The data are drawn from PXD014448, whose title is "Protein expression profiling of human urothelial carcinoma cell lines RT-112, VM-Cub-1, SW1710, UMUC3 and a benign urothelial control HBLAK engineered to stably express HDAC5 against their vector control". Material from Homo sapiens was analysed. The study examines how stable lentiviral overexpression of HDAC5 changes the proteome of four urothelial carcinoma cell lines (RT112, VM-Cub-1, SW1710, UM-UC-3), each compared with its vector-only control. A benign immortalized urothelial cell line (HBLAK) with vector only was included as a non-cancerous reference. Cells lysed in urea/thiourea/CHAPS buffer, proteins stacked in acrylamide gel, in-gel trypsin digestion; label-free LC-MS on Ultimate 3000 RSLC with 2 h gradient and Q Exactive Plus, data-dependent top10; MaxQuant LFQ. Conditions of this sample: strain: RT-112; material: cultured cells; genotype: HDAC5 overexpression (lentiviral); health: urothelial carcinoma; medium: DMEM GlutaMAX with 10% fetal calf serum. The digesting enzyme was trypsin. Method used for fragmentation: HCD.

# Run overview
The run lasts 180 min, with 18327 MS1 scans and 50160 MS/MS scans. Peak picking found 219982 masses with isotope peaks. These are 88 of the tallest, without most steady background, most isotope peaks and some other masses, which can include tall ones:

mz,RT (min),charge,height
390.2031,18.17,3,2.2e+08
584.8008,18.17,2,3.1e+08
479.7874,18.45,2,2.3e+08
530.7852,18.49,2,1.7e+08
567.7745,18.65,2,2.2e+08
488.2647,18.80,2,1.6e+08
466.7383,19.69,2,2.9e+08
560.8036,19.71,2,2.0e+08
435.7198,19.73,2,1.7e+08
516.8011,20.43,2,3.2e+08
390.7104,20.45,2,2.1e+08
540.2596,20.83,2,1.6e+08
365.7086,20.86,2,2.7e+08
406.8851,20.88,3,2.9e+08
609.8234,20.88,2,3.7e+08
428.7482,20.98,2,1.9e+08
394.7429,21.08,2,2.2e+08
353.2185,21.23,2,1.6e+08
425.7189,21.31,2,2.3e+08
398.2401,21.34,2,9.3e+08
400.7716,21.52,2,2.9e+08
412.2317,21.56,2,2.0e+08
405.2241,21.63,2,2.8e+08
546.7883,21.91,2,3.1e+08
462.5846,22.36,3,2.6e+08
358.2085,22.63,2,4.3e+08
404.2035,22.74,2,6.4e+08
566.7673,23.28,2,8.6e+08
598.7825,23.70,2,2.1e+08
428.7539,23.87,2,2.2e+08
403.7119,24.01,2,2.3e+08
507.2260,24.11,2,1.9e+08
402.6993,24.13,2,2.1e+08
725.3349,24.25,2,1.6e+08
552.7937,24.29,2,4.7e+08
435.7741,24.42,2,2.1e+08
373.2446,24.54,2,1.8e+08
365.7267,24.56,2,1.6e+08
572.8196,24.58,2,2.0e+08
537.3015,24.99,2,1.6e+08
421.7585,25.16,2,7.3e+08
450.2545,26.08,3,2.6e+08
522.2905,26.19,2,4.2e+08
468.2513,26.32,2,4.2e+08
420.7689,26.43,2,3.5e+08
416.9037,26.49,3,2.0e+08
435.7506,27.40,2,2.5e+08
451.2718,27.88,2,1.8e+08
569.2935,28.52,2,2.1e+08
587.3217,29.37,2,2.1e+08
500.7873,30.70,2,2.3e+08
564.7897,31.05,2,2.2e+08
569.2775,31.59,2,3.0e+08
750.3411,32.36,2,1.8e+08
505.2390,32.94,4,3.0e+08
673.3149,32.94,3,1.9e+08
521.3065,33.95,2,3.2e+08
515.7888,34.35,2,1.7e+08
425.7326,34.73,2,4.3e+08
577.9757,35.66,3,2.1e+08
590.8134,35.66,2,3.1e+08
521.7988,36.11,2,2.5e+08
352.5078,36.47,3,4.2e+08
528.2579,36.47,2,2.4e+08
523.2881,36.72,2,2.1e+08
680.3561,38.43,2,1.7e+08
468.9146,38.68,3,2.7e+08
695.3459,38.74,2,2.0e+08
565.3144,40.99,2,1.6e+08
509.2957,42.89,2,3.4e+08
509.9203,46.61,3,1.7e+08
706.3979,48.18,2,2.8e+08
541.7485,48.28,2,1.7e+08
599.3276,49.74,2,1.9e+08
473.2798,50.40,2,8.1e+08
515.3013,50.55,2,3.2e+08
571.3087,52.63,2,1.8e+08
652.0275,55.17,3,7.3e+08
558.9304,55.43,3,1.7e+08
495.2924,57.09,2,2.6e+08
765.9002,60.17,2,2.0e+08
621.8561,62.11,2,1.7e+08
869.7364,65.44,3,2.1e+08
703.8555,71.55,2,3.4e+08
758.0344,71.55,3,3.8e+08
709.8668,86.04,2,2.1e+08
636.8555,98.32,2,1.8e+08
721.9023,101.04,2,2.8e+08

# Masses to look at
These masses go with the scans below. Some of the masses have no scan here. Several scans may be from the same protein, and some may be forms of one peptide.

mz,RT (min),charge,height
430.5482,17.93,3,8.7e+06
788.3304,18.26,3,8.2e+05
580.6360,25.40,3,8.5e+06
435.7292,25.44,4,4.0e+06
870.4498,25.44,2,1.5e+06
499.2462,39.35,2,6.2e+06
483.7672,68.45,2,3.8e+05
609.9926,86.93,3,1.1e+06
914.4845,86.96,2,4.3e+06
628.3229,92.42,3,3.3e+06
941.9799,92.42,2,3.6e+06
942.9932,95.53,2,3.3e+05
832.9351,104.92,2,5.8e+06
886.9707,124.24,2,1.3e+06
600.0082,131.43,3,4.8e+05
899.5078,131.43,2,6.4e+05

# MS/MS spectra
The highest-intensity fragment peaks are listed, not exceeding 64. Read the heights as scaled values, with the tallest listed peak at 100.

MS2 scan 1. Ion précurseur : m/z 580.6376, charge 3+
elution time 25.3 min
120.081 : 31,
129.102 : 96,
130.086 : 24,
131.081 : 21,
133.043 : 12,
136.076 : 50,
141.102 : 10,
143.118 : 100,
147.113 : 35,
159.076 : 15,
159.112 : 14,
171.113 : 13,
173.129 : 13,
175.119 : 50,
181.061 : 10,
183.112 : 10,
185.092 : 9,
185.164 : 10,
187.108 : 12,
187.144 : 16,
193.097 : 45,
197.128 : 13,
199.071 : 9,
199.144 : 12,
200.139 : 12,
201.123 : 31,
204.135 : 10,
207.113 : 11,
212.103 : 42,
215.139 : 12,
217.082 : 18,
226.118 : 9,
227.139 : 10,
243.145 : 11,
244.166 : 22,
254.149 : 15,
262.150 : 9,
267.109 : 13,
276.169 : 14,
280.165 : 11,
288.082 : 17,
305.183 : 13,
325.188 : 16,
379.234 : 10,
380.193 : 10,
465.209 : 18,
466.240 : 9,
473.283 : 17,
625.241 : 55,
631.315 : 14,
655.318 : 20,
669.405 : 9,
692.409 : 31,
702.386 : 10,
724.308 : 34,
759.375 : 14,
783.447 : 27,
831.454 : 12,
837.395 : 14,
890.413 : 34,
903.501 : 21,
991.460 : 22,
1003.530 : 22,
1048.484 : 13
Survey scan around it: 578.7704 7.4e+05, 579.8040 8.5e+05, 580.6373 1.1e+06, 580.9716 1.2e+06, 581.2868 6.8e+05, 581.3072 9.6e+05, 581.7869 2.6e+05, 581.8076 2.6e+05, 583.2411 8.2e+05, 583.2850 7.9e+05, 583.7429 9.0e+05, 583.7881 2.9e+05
Interpreted peaks: [(147.113, "y1"), (305.183, "y3"), (465.209, "y4"), (625.241, "y5"), (724.308, "y6"), (837.395, "y7"), (1048.484, "y9"), (200.139, "b2"), (466.240, "b4"), (692.409, "b6"), (903.501, "b8"), (129.102, "y1-H2O"), (130.086, "y1-NH3"), (201.123, "y2-NH3"), (183.112, "b2-NH3"), (325.188, "int LPN"), (380.193, "int HEI"), (133.043, "immonium C(cam)")]
Rank 1: KAHEILPNLVC[Carbamidomethyl]C[Carbamidomethyl]SAK, near certain
From: T-complex protein 1 subunit theta (CCT8, P50990)

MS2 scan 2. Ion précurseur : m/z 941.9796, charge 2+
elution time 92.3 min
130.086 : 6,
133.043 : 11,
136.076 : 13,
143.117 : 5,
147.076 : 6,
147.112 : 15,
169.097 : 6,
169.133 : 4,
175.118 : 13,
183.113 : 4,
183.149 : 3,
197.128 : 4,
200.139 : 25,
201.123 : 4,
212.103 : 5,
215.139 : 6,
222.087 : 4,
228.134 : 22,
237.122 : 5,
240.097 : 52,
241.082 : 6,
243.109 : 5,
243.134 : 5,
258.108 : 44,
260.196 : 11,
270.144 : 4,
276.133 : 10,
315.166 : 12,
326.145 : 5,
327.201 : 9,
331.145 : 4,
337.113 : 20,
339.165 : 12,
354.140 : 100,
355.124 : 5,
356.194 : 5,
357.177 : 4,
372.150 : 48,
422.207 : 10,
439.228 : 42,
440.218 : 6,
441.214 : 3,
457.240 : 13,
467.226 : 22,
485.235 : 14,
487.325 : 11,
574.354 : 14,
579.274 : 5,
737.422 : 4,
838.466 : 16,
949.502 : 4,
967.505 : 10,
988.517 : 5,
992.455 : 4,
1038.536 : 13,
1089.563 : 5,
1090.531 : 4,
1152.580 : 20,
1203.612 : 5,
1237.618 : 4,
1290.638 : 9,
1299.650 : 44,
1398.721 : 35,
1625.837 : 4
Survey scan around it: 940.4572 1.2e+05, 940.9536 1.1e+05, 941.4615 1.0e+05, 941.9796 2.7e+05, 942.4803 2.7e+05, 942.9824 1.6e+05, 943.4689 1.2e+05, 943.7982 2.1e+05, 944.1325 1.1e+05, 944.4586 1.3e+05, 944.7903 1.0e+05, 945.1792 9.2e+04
Interpreted peaks: [(147.112, "y1"), (260.196, "y2"), (487.325, "y4"), (574.354, "y5"), (737.422, "y6"), (838.466, "y7"), (967.505, "y8"), (1038.536, "y9"), (1152.580, "y10"), (1299.650, "y11"), (1398.721, "y12"), (1625.837, "y14"), (258.108, "b2"), (372.150, "b3"), (485.235, "b4"), (130.086, "y1-NH3"), (949.502, "y8-H2O"), (240.097, "b2-H2O"), (241.082, "b2-NH3"), (354.140, "b3-H2O"), (355.124, "b3-NH3"), (467.226, "b4-H2O"), (457.240, "a4"), (200.139, "int NI-CO"), (228.134, "int NI"), (243.109, "int QN"), (315.166, "int SNL"), (327.201, "int NIV"), (356.194, "int QNI"), (136.076, "immonium Y")]
Rank 1: EQNIVFNAETYSNLIK, near certain
From: Leucine-rich PPR motif-containing protein, mitochondrial (LRPPRC, P42704)

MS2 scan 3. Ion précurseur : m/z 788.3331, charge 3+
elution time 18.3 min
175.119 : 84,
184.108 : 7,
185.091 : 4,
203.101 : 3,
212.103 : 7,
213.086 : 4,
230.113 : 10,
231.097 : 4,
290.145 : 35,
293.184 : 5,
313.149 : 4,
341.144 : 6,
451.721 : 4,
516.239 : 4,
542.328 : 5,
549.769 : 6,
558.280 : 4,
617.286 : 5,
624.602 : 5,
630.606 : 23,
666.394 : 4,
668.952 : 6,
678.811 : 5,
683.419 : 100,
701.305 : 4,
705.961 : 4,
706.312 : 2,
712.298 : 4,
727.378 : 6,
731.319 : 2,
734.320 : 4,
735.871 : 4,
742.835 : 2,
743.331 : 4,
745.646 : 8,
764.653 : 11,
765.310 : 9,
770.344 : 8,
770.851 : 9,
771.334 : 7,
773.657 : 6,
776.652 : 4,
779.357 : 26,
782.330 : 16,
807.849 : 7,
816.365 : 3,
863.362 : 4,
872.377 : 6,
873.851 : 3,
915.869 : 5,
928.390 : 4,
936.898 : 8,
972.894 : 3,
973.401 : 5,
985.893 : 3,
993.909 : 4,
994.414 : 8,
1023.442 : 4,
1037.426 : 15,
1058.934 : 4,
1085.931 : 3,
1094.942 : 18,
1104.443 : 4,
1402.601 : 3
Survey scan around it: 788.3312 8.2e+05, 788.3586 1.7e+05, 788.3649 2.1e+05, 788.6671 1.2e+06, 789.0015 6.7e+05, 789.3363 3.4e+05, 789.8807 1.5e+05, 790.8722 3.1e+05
Interpreted peaks: [(175.119, "y1"), (290.145, "y2"), (516.239, "y4"), (617.286, "y5"), (451.721, "y7^2"), (558.280, "y9^2"), (816.365, "y13^2"), (745.646, "y18^3"), (764.653, "y19^3"), (230.113, "b3"), (873.851, "b15^2"), (972.894, "b17^2"), (1037.426, "b18^2"), (1094.942, "b19^2"), (549.769, "y9-NH3^2"), (678.811, "y11-NH3^2"), (742.835, "y12-H2O^2"), (743.331, "y12-NH3^2"), (807.849, "y13-NH3^2"), (872.377, "y14-NH3^2"), (936.898, "y15-NH3^2"), (993.909, "y16-H2O^2"), (994.414, "y16-NH3^2"), (1058.934, "y17-NH3^2"), (212.103, "b3-H2O"), (341.144, "b4-H2O"), (915.869, "b16-NH3^2"), (1085.931, "b19-H2O^2"), (782.330, "prec-H2O^3"), (203.101, "int TE-CO"), (213.086, "int TE-H2O"), (231.097, "int TE"), (973.401, "b17^2 13C")]
Rank 1: AGTEDEEEEEEGRRETPEDR, very likely
From: Proteasome assembly chaperone 1 (PSMG1, O95456)

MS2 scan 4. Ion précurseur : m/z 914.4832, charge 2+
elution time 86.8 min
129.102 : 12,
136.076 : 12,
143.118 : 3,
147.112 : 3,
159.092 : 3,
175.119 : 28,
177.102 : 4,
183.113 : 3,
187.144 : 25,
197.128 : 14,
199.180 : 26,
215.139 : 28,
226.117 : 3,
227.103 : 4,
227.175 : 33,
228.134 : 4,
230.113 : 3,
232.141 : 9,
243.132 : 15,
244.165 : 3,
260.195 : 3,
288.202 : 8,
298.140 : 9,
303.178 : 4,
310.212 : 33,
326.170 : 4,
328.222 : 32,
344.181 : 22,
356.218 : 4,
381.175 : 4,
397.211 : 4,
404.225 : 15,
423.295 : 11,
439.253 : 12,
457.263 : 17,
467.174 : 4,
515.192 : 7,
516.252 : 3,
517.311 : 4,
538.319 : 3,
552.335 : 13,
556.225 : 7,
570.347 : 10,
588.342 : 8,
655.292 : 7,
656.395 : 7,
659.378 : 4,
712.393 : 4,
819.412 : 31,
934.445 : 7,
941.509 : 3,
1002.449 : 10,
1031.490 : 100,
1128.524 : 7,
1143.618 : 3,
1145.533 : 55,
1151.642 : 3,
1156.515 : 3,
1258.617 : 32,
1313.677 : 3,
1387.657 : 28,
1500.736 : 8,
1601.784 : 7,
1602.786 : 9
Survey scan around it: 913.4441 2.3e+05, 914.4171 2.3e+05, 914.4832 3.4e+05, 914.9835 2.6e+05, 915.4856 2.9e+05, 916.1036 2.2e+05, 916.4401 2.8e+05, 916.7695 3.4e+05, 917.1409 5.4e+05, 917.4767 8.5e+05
Interpreted peaks: [(175.119, "y1"), (303.178, "y2"), (404.225, "y3"), (517.311, "y4"), (588.342, "y5"), (659.378, "y6"), (819.412, "y7"), (934.445, "y8"), (1031.490, "y9"), (516.252, "y9^2"), (1145.533, "y10"), (1258.617, "y11"), (1387.657, "y12"), (1500.736, "y13"), (1601.784, "y14"), (227.175, "b2"), (328.222, "b3"), (570.347, "b5"), (1128.524, "y10-NH3"), (310.212, "b3-H2O"), (423.295, "b4-H2O"), (552.335, "b5-H2O"), (199.180, "a2"), (187.144, "int IT-CO"), (197.128, "int IT-H2O"), (215.139, "int IT"), (228.134, "int IN"), (230.113, "int TQ"), (243.132, "int IE"), (326.170, "int TIE-H2O"), (344.181, "int TIE"), (356.218, "int IEI"), (457.263, "int ITIE"), (515.192, "int PDC[Carbamidomethyl]AA"), (1602.786, "y14 13C")]
Rank 1: LITIEINPDC[Carbamidomethyl]AAITQR, near certain
From: Catechol O-methyltransferase (COMT, P21964)

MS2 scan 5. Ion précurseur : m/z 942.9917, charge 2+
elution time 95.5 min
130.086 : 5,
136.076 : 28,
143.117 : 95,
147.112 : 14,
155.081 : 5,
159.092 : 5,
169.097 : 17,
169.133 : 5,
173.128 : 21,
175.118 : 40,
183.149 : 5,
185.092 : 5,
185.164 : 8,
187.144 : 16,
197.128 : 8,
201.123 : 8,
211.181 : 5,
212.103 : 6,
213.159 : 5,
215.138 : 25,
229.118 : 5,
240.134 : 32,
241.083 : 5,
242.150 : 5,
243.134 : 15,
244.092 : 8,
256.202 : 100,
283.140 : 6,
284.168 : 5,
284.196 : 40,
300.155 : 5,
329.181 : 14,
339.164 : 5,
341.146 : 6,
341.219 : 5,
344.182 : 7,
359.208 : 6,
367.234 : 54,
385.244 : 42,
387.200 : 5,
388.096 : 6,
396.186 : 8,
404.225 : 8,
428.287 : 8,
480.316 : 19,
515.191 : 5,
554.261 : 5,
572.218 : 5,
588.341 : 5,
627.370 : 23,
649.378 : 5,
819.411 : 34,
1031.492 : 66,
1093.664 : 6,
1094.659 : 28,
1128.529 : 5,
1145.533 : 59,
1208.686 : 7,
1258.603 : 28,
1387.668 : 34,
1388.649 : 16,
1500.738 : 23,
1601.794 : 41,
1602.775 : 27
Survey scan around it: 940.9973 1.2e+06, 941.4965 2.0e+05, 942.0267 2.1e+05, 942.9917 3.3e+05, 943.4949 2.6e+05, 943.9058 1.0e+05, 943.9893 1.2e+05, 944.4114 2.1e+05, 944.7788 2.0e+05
Compared with scan 4, this peptide measures about 57.02 Da heavier. The peaks in common include scan 4's y3, y5, y7, y9, y10, y12, y13 and y14. Moved by the same mass: scan 4's b2 to 284.196, b3 to 385.244, b5 to 627.370.
Interpreted peaks: [(175.118, "y1"), (404.225, "y3"), (588.341, "y5"), (819.411, "y7"), (1031.492, "y9"), (1145.533, "y10"), (1387.668, "y12"), (1500.738, "y13"), (1601.794, "y14"), (284.196, "b2"), (385.244, "b3"), (627.370, "b5"), (387.200, "y3-NH3"), (367.234, "b3-H2O"), (480.316, "b4-H2O"), (143.117, "a1"), (256.202, "a2"), (187.144, "int IT-CO"), (197.128, "int IT-H2O"), (212.103, "int NP"), (215.138, "int IT"), (243.134, "int IE"), (344.182, "int TIE"), (515.191, "int PDC[Carbamidomethyl]AA")]
Rank 1: [Carbamidomethyl]-LITIEINPDC[Carbamidomethyl]AAITQR, likely
From: Catechol O-methyltransferase (COMT, P21964), if the peptide is right

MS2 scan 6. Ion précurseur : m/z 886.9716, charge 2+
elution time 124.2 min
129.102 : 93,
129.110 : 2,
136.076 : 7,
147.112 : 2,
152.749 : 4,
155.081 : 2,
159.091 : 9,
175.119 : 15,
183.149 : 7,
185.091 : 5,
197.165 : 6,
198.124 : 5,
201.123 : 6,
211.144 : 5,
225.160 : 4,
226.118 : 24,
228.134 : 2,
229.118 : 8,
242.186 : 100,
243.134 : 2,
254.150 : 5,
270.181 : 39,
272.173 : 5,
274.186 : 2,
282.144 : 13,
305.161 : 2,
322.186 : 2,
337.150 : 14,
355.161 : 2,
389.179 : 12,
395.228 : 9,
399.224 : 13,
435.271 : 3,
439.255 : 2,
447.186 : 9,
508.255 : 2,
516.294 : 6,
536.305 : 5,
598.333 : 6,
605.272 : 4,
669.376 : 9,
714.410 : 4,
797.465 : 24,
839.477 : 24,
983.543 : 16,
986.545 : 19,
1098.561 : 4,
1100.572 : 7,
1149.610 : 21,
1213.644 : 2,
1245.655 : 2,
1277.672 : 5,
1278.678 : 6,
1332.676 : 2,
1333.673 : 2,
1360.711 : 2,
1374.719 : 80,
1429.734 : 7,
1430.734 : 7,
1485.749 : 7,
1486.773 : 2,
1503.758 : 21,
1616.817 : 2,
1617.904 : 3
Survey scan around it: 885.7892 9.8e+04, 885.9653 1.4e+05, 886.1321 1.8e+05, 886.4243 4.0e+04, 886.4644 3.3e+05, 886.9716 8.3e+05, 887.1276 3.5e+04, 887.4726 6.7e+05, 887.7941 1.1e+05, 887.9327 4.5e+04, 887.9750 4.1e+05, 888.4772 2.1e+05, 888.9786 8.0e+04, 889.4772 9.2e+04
Interpreted peaks: [(175.119, "y1"), (322.186, "y2"), (435.271, "y3"), (598.333, "y4"), (669.376, "y5"), (839.477, "y7"), (986.545, "y8"), (1149.610, "y9"), (1277.672, "y10"), (1374.719, "y11"), (1503.758, "y12"), (270.181, "b2"), (399.224, "b3"), (305.161, "y2-NH3"), (1485.749, "y12-H2O"), (129.102, "a1"), (242.186, "a2"), (198.124, "int PQ-CO"), (226.118, "int PQ"), (243.134, "int IE"), (337.150, "int EPQ-H2O"), (355.161, "int EPQ"), (389.179, "int PQY"), (136.076, "immonium Y"), (1278.678, "y10 13C")]
Rank 1: [Carbamidomethyl]-VIEPQYFGLAYLFR, likely
From: Leucine-rich PPR motif-containing protein, mitochondrial (LRPPRC, P42704), if the peptide is right

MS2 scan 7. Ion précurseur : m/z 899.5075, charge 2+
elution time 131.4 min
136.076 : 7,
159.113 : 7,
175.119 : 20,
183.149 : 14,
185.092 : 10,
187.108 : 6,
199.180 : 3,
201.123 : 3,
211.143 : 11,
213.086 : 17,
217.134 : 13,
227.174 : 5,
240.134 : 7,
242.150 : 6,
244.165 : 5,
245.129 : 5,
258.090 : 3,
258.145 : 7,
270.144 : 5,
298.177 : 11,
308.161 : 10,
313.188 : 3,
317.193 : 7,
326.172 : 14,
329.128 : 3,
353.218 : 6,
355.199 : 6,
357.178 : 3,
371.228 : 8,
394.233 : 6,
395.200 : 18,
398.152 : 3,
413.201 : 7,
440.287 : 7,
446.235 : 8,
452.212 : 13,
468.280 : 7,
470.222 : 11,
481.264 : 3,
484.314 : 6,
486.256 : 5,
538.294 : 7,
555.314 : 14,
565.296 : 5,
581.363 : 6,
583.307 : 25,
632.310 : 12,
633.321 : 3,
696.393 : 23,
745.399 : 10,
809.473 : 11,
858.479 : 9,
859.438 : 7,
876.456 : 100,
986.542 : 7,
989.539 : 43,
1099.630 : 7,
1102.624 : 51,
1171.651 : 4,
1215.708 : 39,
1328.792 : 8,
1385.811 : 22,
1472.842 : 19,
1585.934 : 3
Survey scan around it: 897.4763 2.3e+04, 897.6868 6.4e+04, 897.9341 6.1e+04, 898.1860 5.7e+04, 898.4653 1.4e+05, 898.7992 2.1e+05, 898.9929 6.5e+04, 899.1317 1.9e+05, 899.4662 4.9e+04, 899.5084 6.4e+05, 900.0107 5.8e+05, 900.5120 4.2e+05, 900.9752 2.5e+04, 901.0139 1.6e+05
Interpreted peaks: [(175.119, "y1"), (395.200, "y3"), (876.456, "y8"), (989.539, "y9"), (1102.624, "y10"), (1215.708, "y11"), (1328.792, "y12"), (1385.811, "y13"), (1472.842, "y14"), (1585.934, "y15"), (213.086, "b2"), (326.172, "b3"), (413.201, "b4"), (470.222, "b5"), (583.307, "b6"), (696.393, "b7"), (809.473, "b8"), (308.161, "b3-H2O"), (452.212, "b5-H2O"), (565.296, "b6-H2O"), (185.092, "a2"), (298.177, "a3"), (555.314, "a6"), (183.149, "int PL-CO"), (199.180, "int LL-CO"), (201.123, "int LS"), (211.143, "int PL"), (227.174, "int LL"), (240.134, "int PAA"), (258.145, "int LSG"), (353.218, "int LPAA"), (355.199, "int PLSG"), (371.228, "int LSGL"), (468.280, "int PLSGL"), (581.363, "int PLSGLL"), (136.076, "immonium Y")]
Rank 1: DPLSGLLLLPAALEGYR, near certain
From: Envoplakin (EVPL, Q92817)

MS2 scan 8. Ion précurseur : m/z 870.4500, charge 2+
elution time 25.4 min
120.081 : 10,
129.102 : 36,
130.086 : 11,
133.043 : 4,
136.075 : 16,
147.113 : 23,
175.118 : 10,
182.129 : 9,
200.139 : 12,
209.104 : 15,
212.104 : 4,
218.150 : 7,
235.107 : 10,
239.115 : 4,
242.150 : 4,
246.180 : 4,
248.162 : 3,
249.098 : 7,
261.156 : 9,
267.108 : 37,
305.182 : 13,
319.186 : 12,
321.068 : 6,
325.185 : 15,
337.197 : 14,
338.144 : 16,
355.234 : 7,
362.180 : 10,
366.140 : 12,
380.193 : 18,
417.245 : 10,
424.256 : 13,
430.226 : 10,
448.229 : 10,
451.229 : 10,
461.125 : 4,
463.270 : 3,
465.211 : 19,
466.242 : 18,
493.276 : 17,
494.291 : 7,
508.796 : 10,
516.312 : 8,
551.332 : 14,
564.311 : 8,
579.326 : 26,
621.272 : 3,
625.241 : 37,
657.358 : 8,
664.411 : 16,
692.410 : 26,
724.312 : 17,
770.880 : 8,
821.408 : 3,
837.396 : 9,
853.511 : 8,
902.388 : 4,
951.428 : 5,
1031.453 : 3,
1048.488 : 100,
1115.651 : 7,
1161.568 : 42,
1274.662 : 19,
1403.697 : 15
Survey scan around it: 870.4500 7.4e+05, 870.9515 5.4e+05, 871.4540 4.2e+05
Same neutral mass as scan 1, at another charge and at about the same time. Shared peaks include scan 1's b6, y1, y3, y4, y5, y6, y7 and y9.
Interpreted peaks: [(147.113, "y1"), (218.150, "y2"), (305.182, "y3"), (465.211, "y4"), (625.241, "y5"), (724.312, "y6"), (837.396, "y7"), (951.428, "y8"), (1048.488, "y9"), (1161.568, "y10"), (1274.662, "y11"), (1403.697, "y12"), (770.880, "y13^2"), (200.139, "b2"), (337.197, "b3"), (466.242, "b4"), (579.326, "b5"), (692.410, "b6"), (508.796, "b9^2"), (1115.651, "b10"), (129.102, "y1-H2O"), (130.086, "y1-NH3"), (1031.453, "y9-NH3"), (182.129, "b2-H2O"), (319.186, "b3-H2O"), (448.229, "b4-H2O"), (551.332, "a5"), (664.411, "a6"), (209.104, "int AH"), (212.104, "int PN"), (239.115, "int HE-CO"), (249.098, "int HE-H2O"), (267.108, "int HE"), (321.068, "int C[Carbamidomethyl]C[Carbamidomethyl]"), (325.185, "int LPN"), (338.144, "int AHE"), (362.180, "int HEI-H2O"), (380.193, "int HEI"), (424.256, "int PNLV"), (451.229, "int AHEI"), (493.276, "int HEIL"), (133.043, "immonium C(cam)")]
Rank 1: KAHEILPNLVC[Carbamidomethyl]C[Carbamidomethyl]SAK, near certain
From: T-complex protein 1 subunit theta (CCT8, P50990)

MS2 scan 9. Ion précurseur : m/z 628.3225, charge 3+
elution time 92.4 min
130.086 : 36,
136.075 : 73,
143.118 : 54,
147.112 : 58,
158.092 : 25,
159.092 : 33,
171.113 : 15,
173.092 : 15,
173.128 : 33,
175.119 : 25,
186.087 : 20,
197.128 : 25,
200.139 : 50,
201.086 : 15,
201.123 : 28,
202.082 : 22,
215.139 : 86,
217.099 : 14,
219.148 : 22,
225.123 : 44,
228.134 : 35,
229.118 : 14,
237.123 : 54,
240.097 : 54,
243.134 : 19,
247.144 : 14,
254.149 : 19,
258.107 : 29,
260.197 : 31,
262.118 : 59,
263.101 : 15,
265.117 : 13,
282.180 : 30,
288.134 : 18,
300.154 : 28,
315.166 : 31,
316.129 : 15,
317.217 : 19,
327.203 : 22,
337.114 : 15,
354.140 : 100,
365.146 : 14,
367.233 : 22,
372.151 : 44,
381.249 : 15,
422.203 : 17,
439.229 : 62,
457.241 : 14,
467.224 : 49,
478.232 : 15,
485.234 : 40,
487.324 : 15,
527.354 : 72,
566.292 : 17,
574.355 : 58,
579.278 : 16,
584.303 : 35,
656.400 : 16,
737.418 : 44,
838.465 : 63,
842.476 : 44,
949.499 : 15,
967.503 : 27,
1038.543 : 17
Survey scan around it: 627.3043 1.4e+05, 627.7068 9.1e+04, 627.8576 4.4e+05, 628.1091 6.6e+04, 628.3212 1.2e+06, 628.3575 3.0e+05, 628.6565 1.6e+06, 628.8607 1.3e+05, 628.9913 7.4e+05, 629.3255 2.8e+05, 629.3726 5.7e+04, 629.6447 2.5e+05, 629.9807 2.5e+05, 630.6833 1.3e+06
The same neutral mass as scan 2, in a different charge state and at about the same time. Shared peaks include that scan's y1, y2, y4, y5, y6, y7, y8 and y9.
Interpreted peaks: [(147.112, "y1"), (260.197, "y2"), (487.324, "y4"), (574.355, "y5"), (737.418, "y6"), (838.465, "y7"), (967.503, "y8"), (1038.543, "y9"), (258.107, "b2"), (372.151, "b3"), (485.234, "b4"), (584.303, "b5"), (130.086, "y1-NH3"), (949.499, "y8-H2O"), (240.097, "b2-H2O"), (354.140, "b3-H2O"), (467.224, "b4-H2O"), (566.292, "b5-H2O"), (457.241, "a4"), (315.166, "int SNL"), (327.203, "int NIV"), (365.146, "int YSN"), (478.232, "int YSNL"), (136.075, "immonium Y")]
Rank 1: EQNIVFNAETYSNLIK, near certain
From: Leucine-rich PPR motif-containing protein, mitochondrial (LRPPRC, P42704)

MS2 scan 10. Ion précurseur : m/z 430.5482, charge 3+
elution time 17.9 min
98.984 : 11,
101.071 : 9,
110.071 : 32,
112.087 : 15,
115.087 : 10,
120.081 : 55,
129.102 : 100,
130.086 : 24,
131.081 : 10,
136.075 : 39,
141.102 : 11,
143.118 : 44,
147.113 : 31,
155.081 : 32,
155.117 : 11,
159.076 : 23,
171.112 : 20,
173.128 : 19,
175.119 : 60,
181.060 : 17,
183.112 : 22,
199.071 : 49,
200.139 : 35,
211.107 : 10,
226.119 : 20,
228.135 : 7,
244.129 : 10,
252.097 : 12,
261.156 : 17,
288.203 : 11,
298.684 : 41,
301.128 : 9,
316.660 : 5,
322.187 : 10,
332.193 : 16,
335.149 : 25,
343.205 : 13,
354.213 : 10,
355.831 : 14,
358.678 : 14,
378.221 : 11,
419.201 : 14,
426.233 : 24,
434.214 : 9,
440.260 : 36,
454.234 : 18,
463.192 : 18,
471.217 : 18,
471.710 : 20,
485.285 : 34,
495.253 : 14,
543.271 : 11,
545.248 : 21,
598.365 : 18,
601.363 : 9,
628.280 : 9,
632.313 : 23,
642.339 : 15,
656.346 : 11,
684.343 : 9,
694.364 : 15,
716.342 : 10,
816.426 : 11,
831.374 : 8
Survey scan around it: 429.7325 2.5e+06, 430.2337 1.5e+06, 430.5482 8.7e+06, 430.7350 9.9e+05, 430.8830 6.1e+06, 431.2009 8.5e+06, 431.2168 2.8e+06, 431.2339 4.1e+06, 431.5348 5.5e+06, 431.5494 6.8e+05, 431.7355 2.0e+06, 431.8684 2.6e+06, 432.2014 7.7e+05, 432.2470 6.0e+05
Interpreted peaks: [(147.113, "y1"), (261.156, "y2"), (131.081, "y2^2"), (332.193, "y3"), (495.253, "y4"), (632.313, "y5"), (316.660, "y5^2"), (816.426, "y7"), (228.135, "b2"), (130.086, "y1-NH3"), (244.129, "y2-NH3"), (129.102, "a1"), (200.139, "a2"), (322.187, "int ALH"), (110.071, "immonium H"), (136.075, "immonium Y")]
Rank 1: [Carbamidomethyl]-VADMALHYANK, toss-up; else VADM[Carbamidomethyl]ALHYANK, long shot
The doubt is over which residue is modified.
From: T-complex protein 1 subunit theta (CCT8, P50990), if the peptide is right

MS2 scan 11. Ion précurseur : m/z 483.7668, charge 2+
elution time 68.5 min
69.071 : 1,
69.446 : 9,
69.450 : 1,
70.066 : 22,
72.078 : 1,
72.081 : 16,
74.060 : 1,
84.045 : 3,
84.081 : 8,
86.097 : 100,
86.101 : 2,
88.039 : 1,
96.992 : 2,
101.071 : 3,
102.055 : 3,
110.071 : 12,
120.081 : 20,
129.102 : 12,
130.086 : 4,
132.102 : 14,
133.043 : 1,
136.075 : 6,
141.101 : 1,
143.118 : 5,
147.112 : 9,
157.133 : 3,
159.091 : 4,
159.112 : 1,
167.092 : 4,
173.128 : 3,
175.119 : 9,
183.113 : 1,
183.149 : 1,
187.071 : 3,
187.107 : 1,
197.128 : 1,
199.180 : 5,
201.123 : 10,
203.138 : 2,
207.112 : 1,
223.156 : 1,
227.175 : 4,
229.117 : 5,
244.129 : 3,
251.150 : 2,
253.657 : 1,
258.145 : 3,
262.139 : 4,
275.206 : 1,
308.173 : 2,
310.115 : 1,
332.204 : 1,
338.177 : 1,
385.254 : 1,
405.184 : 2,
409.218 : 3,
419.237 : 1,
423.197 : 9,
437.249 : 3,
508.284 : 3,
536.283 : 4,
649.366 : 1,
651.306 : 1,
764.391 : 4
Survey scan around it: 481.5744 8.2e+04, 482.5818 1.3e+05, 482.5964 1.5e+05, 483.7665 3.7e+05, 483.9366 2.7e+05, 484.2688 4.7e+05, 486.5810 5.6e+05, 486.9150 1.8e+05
Interpreted peaks: [(132.102, "y1"), (203.138, "y2"), (229.117, "b2"), (423.197, "b3"), (536.283, "b4"), (649.366, "b5"), (764.391, "b6"), (405.184, "b3-H2O"), (409.218, "b7-H2O^2"), (201.123, "a2"), (508.284, "a4"), (187.071, "int DA"), (199.180, "int IL-CO"), (227.175, "int IL"), (308.173, "int H[Carbamidomethyl]I"), (310.115, "int DH[Carbamidomethyl]"), (86.097, "immonium L/I"), (88.039, "immonium D"), (110.071, "immonium H")]
Rank 1: IDH[Carbamidomethyl]ILDAL, toss-up; else [Carbamidomethyl]-IDHILDAL, long shot
The doubt is over which residue is modified.
From: Dolichyl-diphosphooligosaccharide--protein glycosyltransferase subunit 1 (RPN1, P04843), if the peptide is right

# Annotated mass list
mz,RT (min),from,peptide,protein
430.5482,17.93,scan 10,[Carbamidomethyl]-VADMALHYANK (uncertain),"CCT8, if the peptide is right"
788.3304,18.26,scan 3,AGTEDEEEEEEGRRETPEDR,PSMG1
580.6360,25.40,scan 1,KAHEILPNLVC[Carbamidomethyl]C[Carbamidomethyl]SAK,CCT8
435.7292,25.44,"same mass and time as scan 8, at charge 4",KAHEILPNLVC[Carbamidomethyl]C[Carbamidomethyl]SAK,CCT8
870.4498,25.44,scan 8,KAHEILPNLVC[Carbamidomethyl]C[Carbamidomethyl]SAK,CCT8
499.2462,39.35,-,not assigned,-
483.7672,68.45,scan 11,IDH[Carbamidomethyl]ILDAL (only a guess),"RPN1, if the peptide is right"
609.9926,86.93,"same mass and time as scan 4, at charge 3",LITIEINPDC[Carbamidomethyl]AAITQR,COMT
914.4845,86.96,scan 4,LITIEINPDC[Carbamidomethyl]AAITQR,COMT
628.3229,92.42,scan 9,EQNIVFNAETYSNLIK,LRPPRC
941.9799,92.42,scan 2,EQNIVFNAETYSNLIK,LRPPRC
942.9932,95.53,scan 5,[Carbamidomethyl]-LITIEINPDC[Carbamidomethyl]AAITQR (uncertain),"COMT, if the peptide is right"
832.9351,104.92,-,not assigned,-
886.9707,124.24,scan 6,[Carbamidomethyl]-VIEPQYFGLAYLFR (uncertain),"LRPPRC, if the peptide is right"
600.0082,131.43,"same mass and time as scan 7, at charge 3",DPLSGLLLLPAALEGYR,EVPL
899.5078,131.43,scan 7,DPLSGLLLLPAALEGYR,EVPL